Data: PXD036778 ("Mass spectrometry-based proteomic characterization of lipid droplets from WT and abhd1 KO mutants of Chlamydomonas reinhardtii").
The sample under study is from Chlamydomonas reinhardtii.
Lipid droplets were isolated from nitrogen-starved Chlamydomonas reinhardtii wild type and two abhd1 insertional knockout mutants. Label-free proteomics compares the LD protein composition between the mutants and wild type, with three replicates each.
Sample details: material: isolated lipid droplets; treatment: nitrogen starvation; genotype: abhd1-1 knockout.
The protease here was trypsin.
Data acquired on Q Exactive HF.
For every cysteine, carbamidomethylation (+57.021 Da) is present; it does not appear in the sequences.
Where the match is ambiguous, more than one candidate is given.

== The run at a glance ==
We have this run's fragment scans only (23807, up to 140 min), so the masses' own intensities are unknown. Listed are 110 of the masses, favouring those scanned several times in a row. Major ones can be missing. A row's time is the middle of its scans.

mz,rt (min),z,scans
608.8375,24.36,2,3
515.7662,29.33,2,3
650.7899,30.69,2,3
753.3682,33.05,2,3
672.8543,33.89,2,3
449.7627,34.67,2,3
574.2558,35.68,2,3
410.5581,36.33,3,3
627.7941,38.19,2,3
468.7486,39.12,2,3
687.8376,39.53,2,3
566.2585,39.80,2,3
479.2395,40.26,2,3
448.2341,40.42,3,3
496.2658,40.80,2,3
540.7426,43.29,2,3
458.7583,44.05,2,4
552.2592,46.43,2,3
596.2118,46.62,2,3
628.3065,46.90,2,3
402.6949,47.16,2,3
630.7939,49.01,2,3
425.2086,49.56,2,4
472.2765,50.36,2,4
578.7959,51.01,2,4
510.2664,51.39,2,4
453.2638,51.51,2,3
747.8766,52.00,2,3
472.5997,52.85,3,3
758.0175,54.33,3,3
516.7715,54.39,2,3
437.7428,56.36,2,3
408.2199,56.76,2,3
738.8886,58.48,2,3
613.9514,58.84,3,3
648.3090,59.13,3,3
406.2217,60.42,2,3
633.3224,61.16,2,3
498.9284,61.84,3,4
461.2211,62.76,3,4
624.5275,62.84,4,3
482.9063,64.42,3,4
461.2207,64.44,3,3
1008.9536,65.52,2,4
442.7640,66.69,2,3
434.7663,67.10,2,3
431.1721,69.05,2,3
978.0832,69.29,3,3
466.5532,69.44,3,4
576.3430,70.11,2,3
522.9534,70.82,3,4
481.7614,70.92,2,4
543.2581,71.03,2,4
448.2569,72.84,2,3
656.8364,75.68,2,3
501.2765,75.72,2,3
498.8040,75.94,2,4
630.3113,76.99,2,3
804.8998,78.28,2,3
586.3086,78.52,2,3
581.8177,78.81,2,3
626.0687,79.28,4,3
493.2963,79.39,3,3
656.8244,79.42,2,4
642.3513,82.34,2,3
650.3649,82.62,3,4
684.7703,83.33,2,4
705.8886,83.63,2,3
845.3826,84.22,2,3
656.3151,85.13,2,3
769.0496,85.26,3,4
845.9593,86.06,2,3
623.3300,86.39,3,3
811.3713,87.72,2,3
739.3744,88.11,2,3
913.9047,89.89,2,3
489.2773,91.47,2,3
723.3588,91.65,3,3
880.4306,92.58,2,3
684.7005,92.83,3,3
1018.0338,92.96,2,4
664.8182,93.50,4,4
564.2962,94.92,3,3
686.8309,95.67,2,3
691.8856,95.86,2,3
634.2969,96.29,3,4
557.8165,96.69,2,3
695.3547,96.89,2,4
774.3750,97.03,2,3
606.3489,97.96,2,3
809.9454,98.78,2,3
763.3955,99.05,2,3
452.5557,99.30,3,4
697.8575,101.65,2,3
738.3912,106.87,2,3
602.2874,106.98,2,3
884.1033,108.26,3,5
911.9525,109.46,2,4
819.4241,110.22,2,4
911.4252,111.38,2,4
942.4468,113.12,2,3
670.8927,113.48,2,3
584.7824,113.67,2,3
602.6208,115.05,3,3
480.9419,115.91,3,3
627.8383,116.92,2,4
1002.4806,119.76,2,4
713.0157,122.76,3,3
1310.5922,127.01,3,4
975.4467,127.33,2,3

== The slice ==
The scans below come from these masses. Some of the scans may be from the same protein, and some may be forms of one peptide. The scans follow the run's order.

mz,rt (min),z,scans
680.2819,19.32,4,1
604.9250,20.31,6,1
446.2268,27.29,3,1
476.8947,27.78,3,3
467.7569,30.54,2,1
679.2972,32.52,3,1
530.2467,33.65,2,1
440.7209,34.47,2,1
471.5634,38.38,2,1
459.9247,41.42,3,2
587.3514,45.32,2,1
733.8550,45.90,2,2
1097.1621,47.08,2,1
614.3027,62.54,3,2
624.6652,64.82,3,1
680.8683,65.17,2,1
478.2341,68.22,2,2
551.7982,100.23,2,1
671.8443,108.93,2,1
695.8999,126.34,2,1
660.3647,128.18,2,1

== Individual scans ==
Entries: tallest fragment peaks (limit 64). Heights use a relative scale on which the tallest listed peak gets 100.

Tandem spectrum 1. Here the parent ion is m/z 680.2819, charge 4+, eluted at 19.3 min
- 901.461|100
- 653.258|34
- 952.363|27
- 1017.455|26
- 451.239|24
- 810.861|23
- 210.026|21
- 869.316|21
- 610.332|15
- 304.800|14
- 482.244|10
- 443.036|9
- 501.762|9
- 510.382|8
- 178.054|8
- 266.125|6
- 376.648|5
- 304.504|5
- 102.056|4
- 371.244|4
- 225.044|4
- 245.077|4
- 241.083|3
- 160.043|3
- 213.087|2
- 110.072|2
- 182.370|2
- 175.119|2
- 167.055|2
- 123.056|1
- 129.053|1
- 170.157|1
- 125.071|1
Labelled peaks:
y1 175.12
y4 482.24
y5 610.33
y8 901.46
y8++ 451.24
y9++ 501.76
b2 266.13
b5 653.26
b7 869.32
b8-H2O 952.36
internal ED 245.08
imm E 102.06
imm H 110.07
Best match: HQEEESETEEDEEDTPGHKSGYR
ID confidence: very likely
Also possible: -
Protein: Filaggrin-2 (FLG2, Q5D862, Homo sapiens), a common contaminant

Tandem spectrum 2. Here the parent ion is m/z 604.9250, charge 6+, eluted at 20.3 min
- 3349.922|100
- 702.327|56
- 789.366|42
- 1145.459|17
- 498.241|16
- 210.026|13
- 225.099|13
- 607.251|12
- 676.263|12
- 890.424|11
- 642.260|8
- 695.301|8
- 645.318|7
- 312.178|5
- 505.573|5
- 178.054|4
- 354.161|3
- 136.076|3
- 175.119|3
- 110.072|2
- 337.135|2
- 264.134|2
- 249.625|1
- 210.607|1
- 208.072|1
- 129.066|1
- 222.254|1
Labelled peaks:
y1 175.12
y2 312.18
y4 498.24
y4++ 249.63
y5 645.32
y6 702.33
y7 789.37
y8 890.42
b2 225.10
b12++ 607.25
b6-NH3++ 337.14
b13-NH3++ 642.26
imm H 110.07
imm Y 136.08
Best match: SHQSSYGQHGSGSSQSSGYGQHGSSSGQTSGFGQ(deam)HR
ID confidence: very likely
Also possible: -
Protein: Filaggrin-2 (FLG2, Q5D862, Homo sapiens), a common contaminant

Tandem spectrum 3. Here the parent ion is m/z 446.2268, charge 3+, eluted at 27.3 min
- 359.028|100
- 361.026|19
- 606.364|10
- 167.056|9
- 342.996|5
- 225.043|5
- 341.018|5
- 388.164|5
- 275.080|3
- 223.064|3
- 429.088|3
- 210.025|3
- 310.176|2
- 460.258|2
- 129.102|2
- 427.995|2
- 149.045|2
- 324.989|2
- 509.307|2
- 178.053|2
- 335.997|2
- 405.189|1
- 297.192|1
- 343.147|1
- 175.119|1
Labelled peaks:
y2 310.18
y4 509.31
y5 606.36
b2 275.08
b3 388.16
y1-H2O 129.10
Best match: CNIQTNPAKYK
ID confidence: very likely
Also possible: -
Protein: CR057 protein (CHLRE_03g172300v5, Q84X74)

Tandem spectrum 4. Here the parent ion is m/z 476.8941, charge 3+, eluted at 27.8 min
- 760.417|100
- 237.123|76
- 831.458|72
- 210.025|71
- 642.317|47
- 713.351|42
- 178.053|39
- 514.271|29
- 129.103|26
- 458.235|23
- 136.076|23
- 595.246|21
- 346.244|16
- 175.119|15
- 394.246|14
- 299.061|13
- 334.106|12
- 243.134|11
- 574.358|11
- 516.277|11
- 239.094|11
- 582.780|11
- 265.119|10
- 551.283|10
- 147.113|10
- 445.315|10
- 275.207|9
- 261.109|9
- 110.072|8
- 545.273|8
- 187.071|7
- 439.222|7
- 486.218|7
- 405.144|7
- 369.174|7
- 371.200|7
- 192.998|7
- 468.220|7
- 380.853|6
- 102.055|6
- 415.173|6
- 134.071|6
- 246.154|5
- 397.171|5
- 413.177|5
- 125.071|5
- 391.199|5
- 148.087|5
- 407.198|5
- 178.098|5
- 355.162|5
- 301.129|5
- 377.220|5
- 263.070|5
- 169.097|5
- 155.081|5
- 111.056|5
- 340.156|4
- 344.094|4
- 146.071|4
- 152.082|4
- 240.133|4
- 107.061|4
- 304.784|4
Labelled peaks:
y1 147.11
y2 275.21
y3 346.24
y4 445.32
y5 574.36
y7 760.42
y8 831.46
y11++ 582.78
b2 265.12
y1-H2O 129.10
a2 237.12
internal ADM(ox) 334.11
internal ADM(ox)A 405.14
imm E 102.06
imm Y 136.08
Best match: TYADM(ox)AGEEVAKK
ID confidence: near certain
Also possible: -
Protein: CR057 protein (CHLRE_03g172300v5, Q84X74)

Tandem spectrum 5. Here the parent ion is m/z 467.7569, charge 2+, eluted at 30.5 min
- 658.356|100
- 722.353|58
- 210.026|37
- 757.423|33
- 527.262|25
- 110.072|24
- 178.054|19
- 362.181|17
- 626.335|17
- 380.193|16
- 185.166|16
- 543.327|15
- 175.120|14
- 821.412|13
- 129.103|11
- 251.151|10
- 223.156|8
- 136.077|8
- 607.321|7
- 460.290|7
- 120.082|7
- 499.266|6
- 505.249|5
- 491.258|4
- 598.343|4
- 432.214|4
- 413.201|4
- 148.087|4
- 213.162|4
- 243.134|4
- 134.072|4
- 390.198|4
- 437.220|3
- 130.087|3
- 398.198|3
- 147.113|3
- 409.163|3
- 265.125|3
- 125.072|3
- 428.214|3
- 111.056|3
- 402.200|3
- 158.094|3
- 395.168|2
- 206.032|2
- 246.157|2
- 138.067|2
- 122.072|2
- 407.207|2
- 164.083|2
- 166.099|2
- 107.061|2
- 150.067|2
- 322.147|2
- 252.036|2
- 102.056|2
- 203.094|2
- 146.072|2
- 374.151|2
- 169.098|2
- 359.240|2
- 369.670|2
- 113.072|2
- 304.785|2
Labelled peaks:
y1 175.12
y2 246.16
y3 359.24
y4 460.29
y5 607.32
y6 722.35
y7 821.41
b2 213.16
y1-NH3 158.09
y5-CH4SO 543.33
y6-CH4SO 658.36
y7-CH4SO 757.42
a2 185.17
Best match: LVDM(ox)TIAR
ID confidence: near certain
Also possible: -
Protein: Uncharacterized protein (CHLRE_02g141100v5, A8J0N1)

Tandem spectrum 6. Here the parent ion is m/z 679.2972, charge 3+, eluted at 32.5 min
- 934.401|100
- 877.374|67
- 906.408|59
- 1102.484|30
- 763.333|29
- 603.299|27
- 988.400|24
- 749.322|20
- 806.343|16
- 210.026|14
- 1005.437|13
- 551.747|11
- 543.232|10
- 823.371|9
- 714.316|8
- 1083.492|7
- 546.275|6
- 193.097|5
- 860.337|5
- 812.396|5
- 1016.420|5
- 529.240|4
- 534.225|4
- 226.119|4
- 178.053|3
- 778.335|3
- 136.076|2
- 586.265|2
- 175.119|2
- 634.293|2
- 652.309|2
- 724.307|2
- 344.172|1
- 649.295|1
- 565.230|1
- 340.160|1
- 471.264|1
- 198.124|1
Labelled peaks:
y1 175.12
y4 546.28
y5 603.30
y6 763.33
y7 877.37
y8 1005.44
y9 1102.48
y9++ 551.75
b6 634.29
b7 749.32
b8 806.34
b9 934.40
y2-NH3 344.17
y8-NH3 988.40
y9-NH3++ 543.23
a2 193.10
a9 906.41
internal QP-CO 198.12
internal QP 226.12
internal PQN 340.16
imm Y 136.08
Best match: GYGAREN(deam)GQPQNCGGQWR
ID confidence: near certain
Also possible: -
Protein: Filaggrin-2 (FLG2, Q5D862, Homo sapiens), a common contaminant

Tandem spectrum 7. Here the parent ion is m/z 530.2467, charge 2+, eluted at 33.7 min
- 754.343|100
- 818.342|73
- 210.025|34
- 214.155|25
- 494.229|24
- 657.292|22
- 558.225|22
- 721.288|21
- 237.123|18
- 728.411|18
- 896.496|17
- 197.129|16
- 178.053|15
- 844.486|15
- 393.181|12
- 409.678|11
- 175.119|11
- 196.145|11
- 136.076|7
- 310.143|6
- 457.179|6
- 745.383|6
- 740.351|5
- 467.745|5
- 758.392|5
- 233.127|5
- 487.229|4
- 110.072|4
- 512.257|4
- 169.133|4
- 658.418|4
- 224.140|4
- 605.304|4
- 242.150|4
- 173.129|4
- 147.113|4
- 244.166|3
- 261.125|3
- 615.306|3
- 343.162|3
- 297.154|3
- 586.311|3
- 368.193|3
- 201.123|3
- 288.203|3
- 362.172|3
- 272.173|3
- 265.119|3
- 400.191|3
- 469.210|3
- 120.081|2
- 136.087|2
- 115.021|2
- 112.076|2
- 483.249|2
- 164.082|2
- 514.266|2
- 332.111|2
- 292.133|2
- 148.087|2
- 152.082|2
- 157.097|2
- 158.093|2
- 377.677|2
Labelled peaks:
y1 147.11
y2 310.14
y3 457.18
y4 558.23
y5 721.29
y6 818.34
y6++ 409.68
b2 242.15
y2-H2O 292.13
y3-CH4SO 393.18
y4-CH4SO 494.23
y5-CH4SO 657.29
y6-CH4SO 754.34
y6-CH4SO++ 377.68
b2-H2O 224.14
a2 214.16
internal PYT 362.17
imm Y 136.08
Best match: QIPYTM(ox)M(diox)K
ID confidence: very likely
Also possible: -
Protein: CR057 protein (CHLRE_03g172300v5, Q84X74)

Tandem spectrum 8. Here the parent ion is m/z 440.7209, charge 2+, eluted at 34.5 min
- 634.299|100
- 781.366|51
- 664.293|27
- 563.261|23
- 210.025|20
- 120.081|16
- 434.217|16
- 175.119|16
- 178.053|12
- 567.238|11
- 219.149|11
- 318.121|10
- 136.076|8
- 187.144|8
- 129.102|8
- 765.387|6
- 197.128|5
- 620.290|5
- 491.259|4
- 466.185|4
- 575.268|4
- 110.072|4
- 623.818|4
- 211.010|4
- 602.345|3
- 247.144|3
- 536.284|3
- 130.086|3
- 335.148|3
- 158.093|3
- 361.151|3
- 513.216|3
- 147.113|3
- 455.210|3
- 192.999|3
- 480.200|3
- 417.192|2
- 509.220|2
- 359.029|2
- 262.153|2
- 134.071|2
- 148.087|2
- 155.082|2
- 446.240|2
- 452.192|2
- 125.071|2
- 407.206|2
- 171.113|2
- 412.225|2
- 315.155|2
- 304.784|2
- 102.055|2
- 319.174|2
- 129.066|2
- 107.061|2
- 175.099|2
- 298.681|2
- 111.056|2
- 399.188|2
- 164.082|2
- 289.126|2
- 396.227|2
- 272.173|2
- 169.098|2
Labelled peaks:
y1 175.12
y2 335.15
y3 434.22
y4 563.26
y5 634.30
y6 781.37
b2 247.14
y1-NH3 158.09
y2-NH3 318.12
y3-NH3 417.19
a2 219.15
imm E 102.06
imm F 120.08
Best match: VFAEVCR
ID confidence: near certain
Also possible: -
Protein: AB hydrolase-1 domain-containing protein (CHLRE_12g489200v5, A0A2K3D289)

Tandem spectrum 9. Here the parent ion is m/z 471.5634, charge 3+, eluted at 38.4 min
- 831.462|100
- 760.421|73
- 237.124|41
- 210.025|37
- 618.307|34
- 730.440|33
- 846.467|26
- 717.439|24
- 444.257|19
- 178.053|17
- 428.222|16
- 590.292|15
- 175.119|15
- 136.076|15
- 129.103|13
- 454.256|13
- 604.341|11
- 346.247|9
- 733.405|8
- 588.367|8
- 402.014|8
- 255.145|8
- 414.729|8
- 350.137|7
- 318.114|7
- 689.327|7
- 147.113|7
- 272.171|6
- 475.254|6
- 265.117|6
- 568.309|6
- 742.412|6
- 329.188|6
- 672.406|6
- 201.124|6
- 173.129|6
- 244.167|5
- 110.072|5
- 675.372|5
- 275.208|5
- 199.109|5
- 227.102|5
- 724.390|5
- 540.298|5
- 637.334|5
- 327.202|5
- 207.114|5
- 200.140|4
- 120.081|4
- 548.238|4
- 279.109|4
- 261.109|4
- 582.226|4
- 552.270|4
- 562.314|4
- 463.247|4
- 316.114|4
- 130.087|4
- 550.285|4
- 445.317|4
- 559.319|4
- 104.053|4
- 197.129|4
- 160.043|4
Relative to scan 4, the neutral mass is about 15.99 Da lighter. Recurring here: scan 4's b2, y1, y2, y3, y4, y7 and y8.
Labelled peaks:
y1 147.11
y2 275.21
y3 346.25
y4 445.32
y7 760.42
y8 831.46
b2 265.12
b5 582.23
y1-H2O 129.10
y1-NH3 130.09
y7-H2O 742.41
a2 237.12
internal GEE 316.11
internal ADM 318.11
internal YAD 350.14
imm M 104.05
imm Y 136.08
Best match: TYADMAGEEVAKK
ID confidence: near certain
Also possible: -
Protein: CR057 protein (CHLRE_03g172300v5, Q84X74)

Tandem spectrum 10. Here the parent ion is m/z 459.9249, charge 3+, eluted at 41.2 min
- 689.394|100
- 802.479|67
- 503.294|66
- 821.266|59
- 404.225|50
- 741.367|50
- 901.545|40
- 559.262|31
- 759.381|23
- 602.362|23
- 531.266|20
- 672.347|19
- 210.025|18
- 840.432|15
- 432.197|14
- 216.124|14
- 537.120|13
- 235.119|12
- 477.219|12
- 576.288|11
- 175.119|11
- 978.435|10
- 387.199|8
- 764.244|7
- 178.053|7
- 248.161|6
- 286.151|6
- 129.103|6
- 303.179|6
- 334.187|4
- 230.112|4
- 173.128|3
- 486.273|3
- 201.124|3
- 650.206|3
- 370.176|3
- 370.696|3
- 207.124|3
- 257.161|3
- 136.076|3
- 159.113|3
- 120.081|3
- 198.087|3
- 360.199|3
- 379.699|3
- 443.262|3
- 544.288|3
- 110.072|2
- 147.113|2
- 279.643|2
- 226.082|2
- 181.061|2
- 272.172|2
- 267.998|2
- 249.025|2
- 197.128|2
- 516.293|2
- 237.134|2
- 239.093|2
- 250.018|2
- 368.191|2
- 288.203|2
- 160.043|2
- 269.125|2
Labelled peaks:
y1 175.12
y2 303.18
y3 404.23
y4 503.29
y5 602.36
y6 689.39
y7 802.48
y8 901.55
b4 477.22
b5 576.29
y2-NH3 286.15
y3-NH3 387.20
y4-NH3 486.27
b2-NH3 226.08
b4-H2O++ 230.11
b5-NH3 559.26
b5-H2O++ 279.64
b6-NH3 672.35
b7-NH3 759.38
b7-H2O++ 379.70
internal IS-CO 173.13
internal IS 201.12
internal PH-CO 207.12
internal PH 235.12
internal HV 237.13
internal PHV 334.19
imm H 110.07
Best match: QNPHVISVVTQR
ID confidence: near certain
Also possible: -
Protein: AB hydrolase-1 domain-containing protein (CHLRE_12g489200v5, A0A2K3D289)

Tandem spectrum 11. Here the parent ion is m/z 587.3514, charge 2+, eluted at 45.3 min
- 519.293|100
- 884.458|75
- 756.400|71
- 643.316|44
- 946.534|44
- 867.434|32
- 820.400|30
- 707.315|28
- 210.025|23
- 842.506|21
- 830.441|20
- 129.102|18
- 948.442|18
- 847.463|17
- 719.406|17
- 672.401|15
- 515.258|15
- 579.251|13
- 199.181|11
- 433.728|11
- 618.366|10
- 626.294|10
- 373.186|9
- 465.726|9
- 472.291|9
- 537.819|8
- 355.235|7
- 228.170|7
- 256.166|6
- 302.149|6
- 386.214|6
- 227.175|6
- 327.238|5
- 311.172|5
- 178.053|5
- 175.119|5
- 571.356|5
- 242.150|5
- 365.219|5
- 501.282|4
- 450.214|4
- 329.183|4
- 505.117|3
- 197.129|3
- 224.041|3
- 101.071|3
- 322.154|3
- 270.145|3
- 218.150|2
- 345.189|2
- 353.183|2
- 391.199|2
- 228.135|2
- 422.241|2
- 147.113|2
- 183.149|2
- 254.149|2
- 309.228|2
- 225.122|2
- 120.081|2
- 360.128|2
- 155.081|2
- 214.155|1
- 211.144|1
Labelled peaks:
y1 147.11
y2 218.15
y3 365.22
y4 422.24
y5 519.29
y6 618.37
y7 719.41
y8 847.46
y9 946.53
y10++ 537.82
b2 228.17
b3 327.24
y1-H2O 129.10
y8-NH3 830.44
b2-NH3 211.14
b3-H2O 309.23
internal VPG 254.15
internal PGF 302.15
internal VQT-H2O 311.17
internal VQT 329.18
internal PGFA 373.19
imm Q 101.07
imm F 120.08
Best match: VKVQTVPGFAK
ID confidence: near certain
Also possible: -
Protein: CR057 protein (CHLRE_03g172300v5, Q84X74)

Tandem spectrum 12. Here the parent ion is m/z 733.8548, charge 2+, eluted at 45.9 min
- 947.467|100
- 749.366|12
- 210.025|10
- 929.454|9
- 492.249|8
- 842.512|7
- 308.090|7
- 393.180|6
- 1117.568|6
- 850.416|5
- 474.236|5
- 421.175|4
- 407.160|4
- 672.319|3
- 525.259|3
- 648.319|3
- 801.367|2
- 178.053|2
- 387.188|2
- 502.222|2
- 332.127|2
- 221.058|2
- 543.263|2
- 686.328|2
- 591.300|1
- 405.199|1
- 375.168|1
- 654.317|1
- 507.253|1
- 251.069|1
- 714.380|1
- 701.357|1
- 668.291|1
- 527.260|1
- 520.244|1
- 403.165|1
Labelled peaks:
y3 405.20
y5 591.30
y6 648.32
y7 749.37
y8 850.42
y9 947.47
y9++ 474.24
y11 1117.57
b4 407.16
b5 520.24
y3-H2O 387.19
y9-H2O 929.45
b3-H2O 332.13
a5 492.25
internal M(diox)G 221.06
internal SM(diox) 251.07
internal SM(diox)G 308.09
internal SM(diox)GL 421.18
Best match: VSM(diox)GLPTTGSVEEK
ID confidence: very likely
Also possible: -
Protein: CR057 protein (CHLRE_03g172300v5, Q84X74)

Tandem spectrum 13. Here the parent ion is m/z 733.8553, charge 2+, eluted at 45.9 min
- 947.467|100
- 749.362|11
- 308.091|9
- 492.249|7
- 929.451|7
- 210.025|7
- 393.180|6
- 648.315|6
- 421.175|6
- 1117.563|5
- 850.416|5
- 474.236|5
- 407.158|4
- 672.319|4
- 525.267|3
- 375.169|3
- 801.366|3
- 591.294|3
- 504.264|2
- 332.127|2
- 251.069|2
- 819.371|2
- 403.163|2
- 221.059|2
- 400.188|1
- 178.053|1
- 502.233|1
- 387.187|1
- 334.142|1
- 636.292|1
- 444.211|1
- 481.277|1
Same precursor as scan 12 and at about the same time. Shared peaks include that scan's b4, y5, y6, y7, y8, y9, y9++ and y11.
Labelled peaks:
y4 504.26
y5 591.29
y6 648.32
y7 749.36
y8 850.42
y9 947.47
y9++ 474.24
y11 1117.56
b4 407.16
y3-H2O 387.19
y9-H2O 929.45
b3-H2O 332.13
b5-H2O 502.23
b8-H2O 801.37
internal M(diox)G 221.06
internal SM(diox) 251.07
internal SM(diox)G 308.09
internal M(diox)GL 334.14
internal SM(diox)GL 421.18
Best match: VSM(diox)GLPTTGSVEEK
ID confidence: very likely
Also possible: -
Protein: CR057 protein (CHLRE_03g172300v5, Q84X74)

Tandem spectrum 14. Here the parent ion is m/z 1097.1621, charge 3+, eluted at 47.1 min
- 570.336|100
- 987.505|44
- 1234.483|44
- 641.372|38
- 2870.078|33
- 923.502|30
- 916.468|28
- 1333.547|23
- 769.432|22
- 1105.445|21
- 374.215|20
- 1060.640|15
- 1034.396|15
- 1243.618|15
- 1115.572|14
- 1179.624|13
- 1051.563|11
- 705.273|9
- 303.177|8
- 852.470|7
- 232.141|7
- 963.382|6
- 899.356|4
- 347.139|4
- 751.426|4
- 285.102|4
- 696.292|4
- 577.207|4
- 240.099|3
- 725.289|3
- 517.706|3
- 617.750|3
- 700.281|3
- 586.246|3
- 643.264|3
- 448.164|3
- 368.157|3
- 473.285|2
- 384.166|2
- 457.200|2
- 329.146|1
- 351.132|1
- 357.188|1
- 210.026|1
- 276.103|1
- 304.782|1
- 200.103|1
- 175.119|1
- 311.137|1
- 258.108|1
Labelled peaks:
y1 175.12
y2 232.14
y3 303.18
y4 374.22
y5 473.29
y6 570.34
y7 641.37
y8 769.43
y9 916.47
y10 987.51
y11 1115.57
y12 1243.62
b2 285.10
b3 448.16
b4 577.21
b5 705.27
b10 1034.40
b10++ 517.71
b11 1105.45
b12 1234.48
b12++ 617.75
b13 1333.55
y4-NH3 357.19
y9-CH4SO 852.47
y10-CH4SO 923.50
y11-CH4SO 1051.56
y12-CH4SO 1179.62
b3-CH4SO 384.17
internal AQ 200.10
internal EQ-H2O 240.10
internal EQ 258.11
internal M(ox)Q 276.10
internal QEA-H2O 311.14
internal QEA 329.15
internal QAM(ox) 347.14
Best match: M(ox)HYEQGGSGAAEVEQQQEAQQAM(ox)QAPVAAGR
ID confidence: near certain
Also possible: -
Protein: AB hydrolase-1 domain-containing protein (CHLRE_12g489200v5, A0A2K3D289)

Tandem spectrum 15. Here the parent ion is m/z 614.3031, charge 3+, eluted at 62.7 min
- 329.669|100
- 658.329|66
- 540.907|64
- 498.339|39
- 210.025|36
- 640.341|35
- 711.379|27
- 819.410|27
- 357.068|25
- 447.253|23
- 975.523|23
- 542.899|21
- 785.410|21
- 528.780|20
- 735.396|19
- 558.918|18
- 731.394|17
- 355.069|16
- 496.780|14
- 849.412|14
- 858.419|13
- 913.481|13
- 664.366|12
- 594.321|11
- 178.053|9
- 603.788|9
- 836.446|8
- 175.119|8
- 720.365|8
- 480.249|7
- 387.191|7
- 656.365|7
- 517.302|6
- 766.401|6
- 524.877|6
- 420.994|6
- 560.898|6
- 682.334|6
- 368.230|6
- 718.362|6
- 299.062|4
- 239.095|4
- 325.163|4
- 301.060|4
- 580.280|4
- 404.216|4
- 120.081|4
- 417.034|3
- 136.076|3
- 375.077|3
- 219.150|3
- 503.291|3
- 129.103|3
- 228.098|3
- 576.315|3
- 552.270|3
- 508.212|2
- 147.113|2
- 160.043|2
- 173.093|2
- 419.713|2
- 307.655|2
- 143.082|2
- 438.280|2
Labelled peaks:
y1 147.11
y3 404.22
y4 517.30
y5 664.37
y6 735.40
y7 836.45
b4 438.28
b6 640.34
b7 711.38
b8 858.42
y1-H2O 129.10
y3-NH3 387.19
y7-NH3 819.41
imm F 120.08
Best match: ARPLSDAM(ox)M(ox)TAFLQEK
ID confidence: near certain
Also possible: -
Protein: AB hydrolase-1 domain-containing protein (CHLRE_12g489200v5, A0A2K3D289)

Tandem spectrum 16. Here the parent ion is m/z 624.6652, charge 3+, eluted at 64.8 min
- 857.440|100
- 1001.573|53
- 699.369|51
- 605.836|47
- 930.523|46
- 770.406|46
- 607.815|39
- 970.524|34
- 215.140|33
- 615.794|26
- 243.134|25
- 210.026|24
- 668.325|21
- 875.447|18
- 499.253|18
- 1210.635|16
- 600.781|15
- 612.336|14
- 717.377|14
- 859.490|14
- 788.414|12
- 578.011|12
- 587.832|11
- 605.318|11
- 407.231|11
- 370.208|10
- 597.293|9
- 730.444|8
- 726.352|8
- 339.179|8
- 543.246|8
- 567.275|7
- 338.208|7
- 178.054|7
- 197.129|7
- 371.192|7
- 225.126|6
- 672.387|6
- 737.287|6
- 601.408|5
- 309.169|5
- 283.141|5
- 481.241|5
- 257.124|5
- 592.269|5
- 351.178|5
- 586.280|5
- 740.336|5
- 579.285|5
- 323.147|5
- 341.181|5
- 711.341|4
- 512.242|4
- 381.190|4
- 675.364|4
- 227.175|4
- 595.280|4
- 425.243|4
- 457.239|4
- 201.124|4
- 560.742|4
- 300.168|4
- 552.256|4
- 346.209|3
Labelled peaks:
y6 601.41
y7 730.44
y8 859.49
y9 930.52
y10 1001.57
b4 257.12
b11-H2O 740.34
Best match: AGAGAGAGTGSLAAEEAAALKK
ID confidence: very likely
Also possible: -
Protein: Endoplasmic reticulum transmembrane protein (CHLRE_02g108050v5, A8I3S5)

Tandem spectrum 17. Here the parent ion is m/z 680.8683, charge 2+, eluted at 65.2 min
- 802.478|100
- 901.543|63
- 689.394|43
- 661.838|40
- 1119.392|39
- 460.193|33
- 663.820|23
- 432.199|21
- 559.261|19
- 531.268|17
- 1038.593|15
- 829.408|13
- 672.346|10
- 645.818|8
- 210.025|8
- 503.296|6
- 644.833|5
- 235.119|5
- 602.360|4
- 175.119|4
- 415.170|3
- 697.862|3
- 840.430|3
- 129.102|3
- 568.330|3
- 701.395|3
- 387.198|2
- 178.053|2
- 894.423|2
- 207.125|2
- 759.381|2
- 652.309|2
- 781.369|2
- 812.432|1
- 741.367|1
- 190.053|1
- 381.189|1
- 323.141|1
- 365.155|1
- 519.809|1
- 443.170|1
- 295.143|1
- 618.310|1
Against scan 10, this peptide measures about 17.03 Da lighter. Recurring here: that scan's y1, y4, y5, y6, y7 and y8. Moved by the same mass: that scan's b4 to 460.19, b5 to 559.26.
Labelled peaks:
y1 175.12
y4 503.30
y5 602.36
y6 689.39
y7 802.48
y8 901.54
y9 1038.59
y9++ 519.81
y10++ 568.33
b3 323.14
b4 460.19
b5 559.26
b6 672.35
b7 759.38
y3-NH3 387.20
b4-NH3 443.17
b7-H2O 741.37
b8-H2O 840.43
a3 295.14
a4 432.20
a5 531.27
internal PH-CO 207.13
internal PH 235.12
Best match: (pyro)-QNPHVISVVTQR
ID confidence: near certain
Also possible: -
Protein: AB hydrolase-1 domain-containing protein (CHLRE_12g489200v5, A0A2K3D289)

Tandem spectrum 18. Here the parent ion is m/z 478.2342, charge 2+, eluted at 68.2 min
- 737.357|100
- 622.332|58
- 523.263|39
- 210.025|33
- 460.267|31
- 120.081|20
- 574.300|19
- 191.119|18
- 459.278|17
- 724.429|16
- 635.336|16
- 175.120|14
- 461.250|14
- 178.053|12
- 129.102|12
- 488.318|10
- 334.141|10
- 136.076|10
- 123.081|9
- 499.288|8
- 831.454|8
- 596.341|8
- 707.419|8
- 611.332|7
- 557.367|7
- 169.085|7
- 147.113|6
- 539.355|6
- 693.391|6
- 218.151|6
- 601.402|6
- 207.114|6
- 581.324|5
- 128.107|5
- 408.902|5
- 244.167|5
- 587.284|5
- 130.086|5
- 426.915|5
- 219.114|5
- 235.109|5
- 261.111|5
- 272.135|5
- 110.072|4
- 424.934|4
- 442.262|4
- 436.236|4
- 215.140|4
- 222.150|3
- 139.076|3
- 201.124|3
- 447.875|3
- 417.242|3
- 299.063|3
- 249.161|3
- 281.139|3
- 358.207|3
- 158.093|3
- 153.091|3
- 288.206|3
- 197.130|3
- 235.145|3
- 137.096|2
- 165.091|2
Labelled peaks:
y1 175.12
y3 436.24
y4 523.26
y5 622.33
y6 737.36
b2 219.11
b3 334.14
y1-NH3 158.09
y2-NH3 272.14
a2 191.12
internal SF-CO 207.11
internal SF 235.11
imm F 120.08
Best match: AFDVSFNR
ID confidence: near certain
Also possible: -
Protein: Cleft lip and palate associated transmembrane protein (CHLRE_09g397900v5, A0A2K3DD23)

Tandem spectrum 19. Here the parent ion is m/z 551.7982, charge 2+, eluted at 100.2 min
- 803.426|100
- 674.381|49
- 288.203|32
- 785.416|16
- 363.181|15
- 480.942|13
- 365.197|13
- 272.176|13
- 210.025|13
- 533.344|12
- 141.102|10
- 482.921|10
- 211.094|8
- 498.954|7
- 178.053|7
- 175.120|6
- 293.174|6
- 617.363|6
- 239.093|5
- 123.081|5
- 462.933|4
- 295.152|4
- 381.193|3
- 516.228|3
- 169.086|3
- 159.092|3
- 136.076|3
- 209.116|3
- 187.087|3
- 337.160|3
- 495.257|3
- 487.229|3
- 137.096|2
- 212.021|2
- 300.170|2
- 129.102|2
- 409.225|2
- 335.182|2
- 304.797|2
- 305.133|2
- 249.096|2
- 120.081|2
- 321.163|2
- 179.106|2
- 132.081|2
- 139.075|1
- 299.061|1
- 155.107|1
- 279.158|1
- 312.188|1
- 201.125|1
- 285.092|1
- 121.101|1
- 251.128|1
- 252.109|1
Labelled peaks:
y1 175.12
y2 288.20
y5 617.36
y6 674.38
y7 803.43
y8++ 495.26
b2 300.17
y7-H2O 785.42
a2 272.18
imm W 159.09
Best match: LWEGLTDIR
ID confidence: near certain
Also possible: -
Protein: AB hydrolase-1 domain-containing protein (CHLRE_12g489200v5, A0A2K3D289)

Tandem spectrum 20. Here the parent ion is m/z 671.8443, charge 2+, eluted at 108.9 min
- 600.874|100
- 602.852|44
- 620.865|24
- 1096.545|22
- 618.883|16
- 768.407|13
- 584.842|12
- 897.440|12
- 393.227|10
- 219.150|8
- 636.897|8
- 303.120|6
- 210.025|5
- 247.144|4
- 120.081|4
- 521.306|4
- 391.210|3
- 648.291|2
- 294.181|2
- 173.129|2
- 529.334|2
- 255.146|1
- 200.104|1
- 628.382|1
Labelled peaks:
y2 294.18
y5 521.31
y7 768.41
y8 897.44
y10 1096.55
b2 247.14
a2 219.15
imm F 120.08
Best match: FVAQEGW(kyn)GGLFK
ID confidence: toss-up
Also possible: -
Protein: CR057 protein (CHLRE_03g172300v5, Q84X74), if the peptide is right

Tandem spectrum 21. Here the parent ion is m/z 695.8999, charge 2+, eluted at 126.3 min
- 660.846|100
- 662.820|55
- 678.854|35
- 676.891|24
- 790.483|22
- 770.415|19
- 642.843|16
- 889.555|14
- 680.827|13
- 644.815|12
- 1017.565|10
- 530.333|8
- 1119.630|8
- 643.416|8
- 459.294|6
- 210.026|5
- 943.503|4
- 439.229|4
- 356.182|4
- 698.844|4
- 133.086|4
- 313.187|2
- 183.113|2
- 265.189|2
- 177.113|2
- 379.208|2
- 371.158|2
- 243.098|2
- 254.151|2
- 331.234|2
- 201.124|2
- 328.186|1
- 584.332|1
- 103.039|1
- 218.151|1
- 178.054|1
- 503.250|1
Labelled peaks:
y2 218.15
y3 331.23
y5 459.29
y6 530.33
y7 643.42
y8 790.48
y9 889.56
b2 201.12
b2-H2O 183.11
b3-H2O 254.15
Best match: LSATEVFLAGALAK
ID confidence: near certain
Also possible: -
Protein: Mitochondrial carrier protein (CHLRE_02g094250v5, A0A2K3E1H9)

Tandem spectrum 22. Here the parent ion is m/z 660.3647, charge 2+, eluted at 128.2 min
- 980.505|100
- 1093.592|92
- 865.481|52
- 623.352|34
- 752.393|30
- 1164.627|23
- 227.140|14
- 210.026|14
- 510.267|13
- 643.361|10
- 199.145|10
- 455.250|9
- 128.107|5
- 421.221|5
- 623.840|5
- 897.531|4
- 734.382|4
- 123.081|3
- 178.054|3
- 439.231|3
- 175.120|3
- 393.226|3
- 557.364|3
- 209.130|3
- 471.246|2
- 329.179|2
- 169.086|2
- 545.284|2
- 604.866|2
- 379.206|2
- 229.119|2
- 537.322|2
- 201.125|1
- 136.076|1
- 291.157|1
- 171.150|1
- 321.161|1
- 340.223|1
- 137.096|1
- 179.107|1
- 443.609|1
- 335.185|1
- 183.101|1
Labelled peaks: none made
Best match: none found

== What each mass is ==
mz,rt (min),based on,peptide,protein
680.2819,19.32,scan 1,HQEEESETEEDEEDTPGHKSGYR,"FLG2 of Homo sapiens, a contaminant"
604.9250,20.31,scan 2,SHQSSYGQHGSGSSQSSGYGQHGSSSGQTSGFGQ(deam)HR,"FLG2 of Homo sapiens, a contaminant"
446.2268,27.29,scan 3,CNIQTNPAKYK,CR057 protein (Q84X74)
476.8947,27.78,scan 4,TYADM(ox)AGEEVAKK,CR057 protein (Q84X74)
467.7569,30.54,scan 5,LVDM(ox)TIAR,Uncharacterized protein (A8J0N1)
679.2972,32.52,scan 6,GYGAREN(deam)GQPQNCGGQWR,"FLG2 of Homo sapiens, a contaminant"
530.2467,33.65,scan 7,QIPYTM(ox)M(diox)K,CR057 protein (Q84X74)
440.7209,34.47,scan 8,VFAEVCR,AB hydrolase-1 domain-containing protein (A0A2K3D289)
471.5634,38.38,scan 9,TYADMAGEEVAKK,CR057 protein (Q84X74)
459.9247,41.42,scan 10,QNPHVISVVTQR,AB hydrolase-1 domain-containing protein (A0A2K3D289)
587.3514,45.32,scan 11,VKVQTVPGFAK,CR057 protein (Q84X74)
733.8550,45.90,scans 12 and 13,VSM(diox)GLPTTGSVEEK,CR057 protein (Q84X74)
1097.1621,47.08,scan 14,M(ox)HYEQGGSGAAEVEQQQEAQQAM(ox)QAPVAAGR,AB hydrolase-1 domain-containing protein (A0A2K3D289)
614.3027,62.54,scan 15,ARPLSDAM(ox)M(ox)TAFLQEK,AB hydrolase-1 domain-containing protein (A0A2K3D289)
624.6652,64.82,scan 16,AGAGAGAGTGSLAAEEAAALKK,Endoplasmic reticulum transmembrane protein (A8I3S5)
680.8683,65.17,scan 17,(pyro)-QNPHVISVVTQR,AB hydrolase-1 domain-containing protein (A0A2K3D289)
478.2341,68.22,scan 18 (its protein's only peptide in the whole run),AFDVSFNR,Cleft lip and palate associated transmembrane protein (A0A2K3DD23) (rests on one peptide)
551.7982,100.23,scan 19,LWEGLTDIR,AB hydrolase-1 domain-containing protein (A0A2K3D289)
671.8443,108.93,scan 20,FVAQEGW(kyn)GGLFK (only a guess),"CR057 protein (Q84X74), if the peptide is right"
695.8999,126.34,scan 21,LSATEVFLAGALAK,Mitochondrial carrier protein (A0A2K3E1H9)
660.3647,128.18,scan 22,not assigned,-

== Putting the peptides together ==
- Scans 1, 2 and 6: 3 peptides of Filaggrin-2 (FLG2, Q5D862, Homo sapiens), a common contaminant. These scans cover residues 108-130, 354-371 and 840-875 of its 2391 residues.
- Scans 3, 4, 7, 9, 11, 12 and 13: 5 peptides of CR057 protein (CHLRE_03g172300v5, Q84X74). These scans cover residues 88-98, 144-156, 185-195, 224-231 and 336-349 of its 351 residues. Scan 20 may belong here too.
- Scans 8, 10, 14, 15, 17 and 19: 5 peptides of AB hydrolase-1 domain-containing protein (CHLRE_12g489200v5, A0A2K3D289). These scans cover residues 145-151, 418-442, 525-536 and 566-596 of its 622 residues.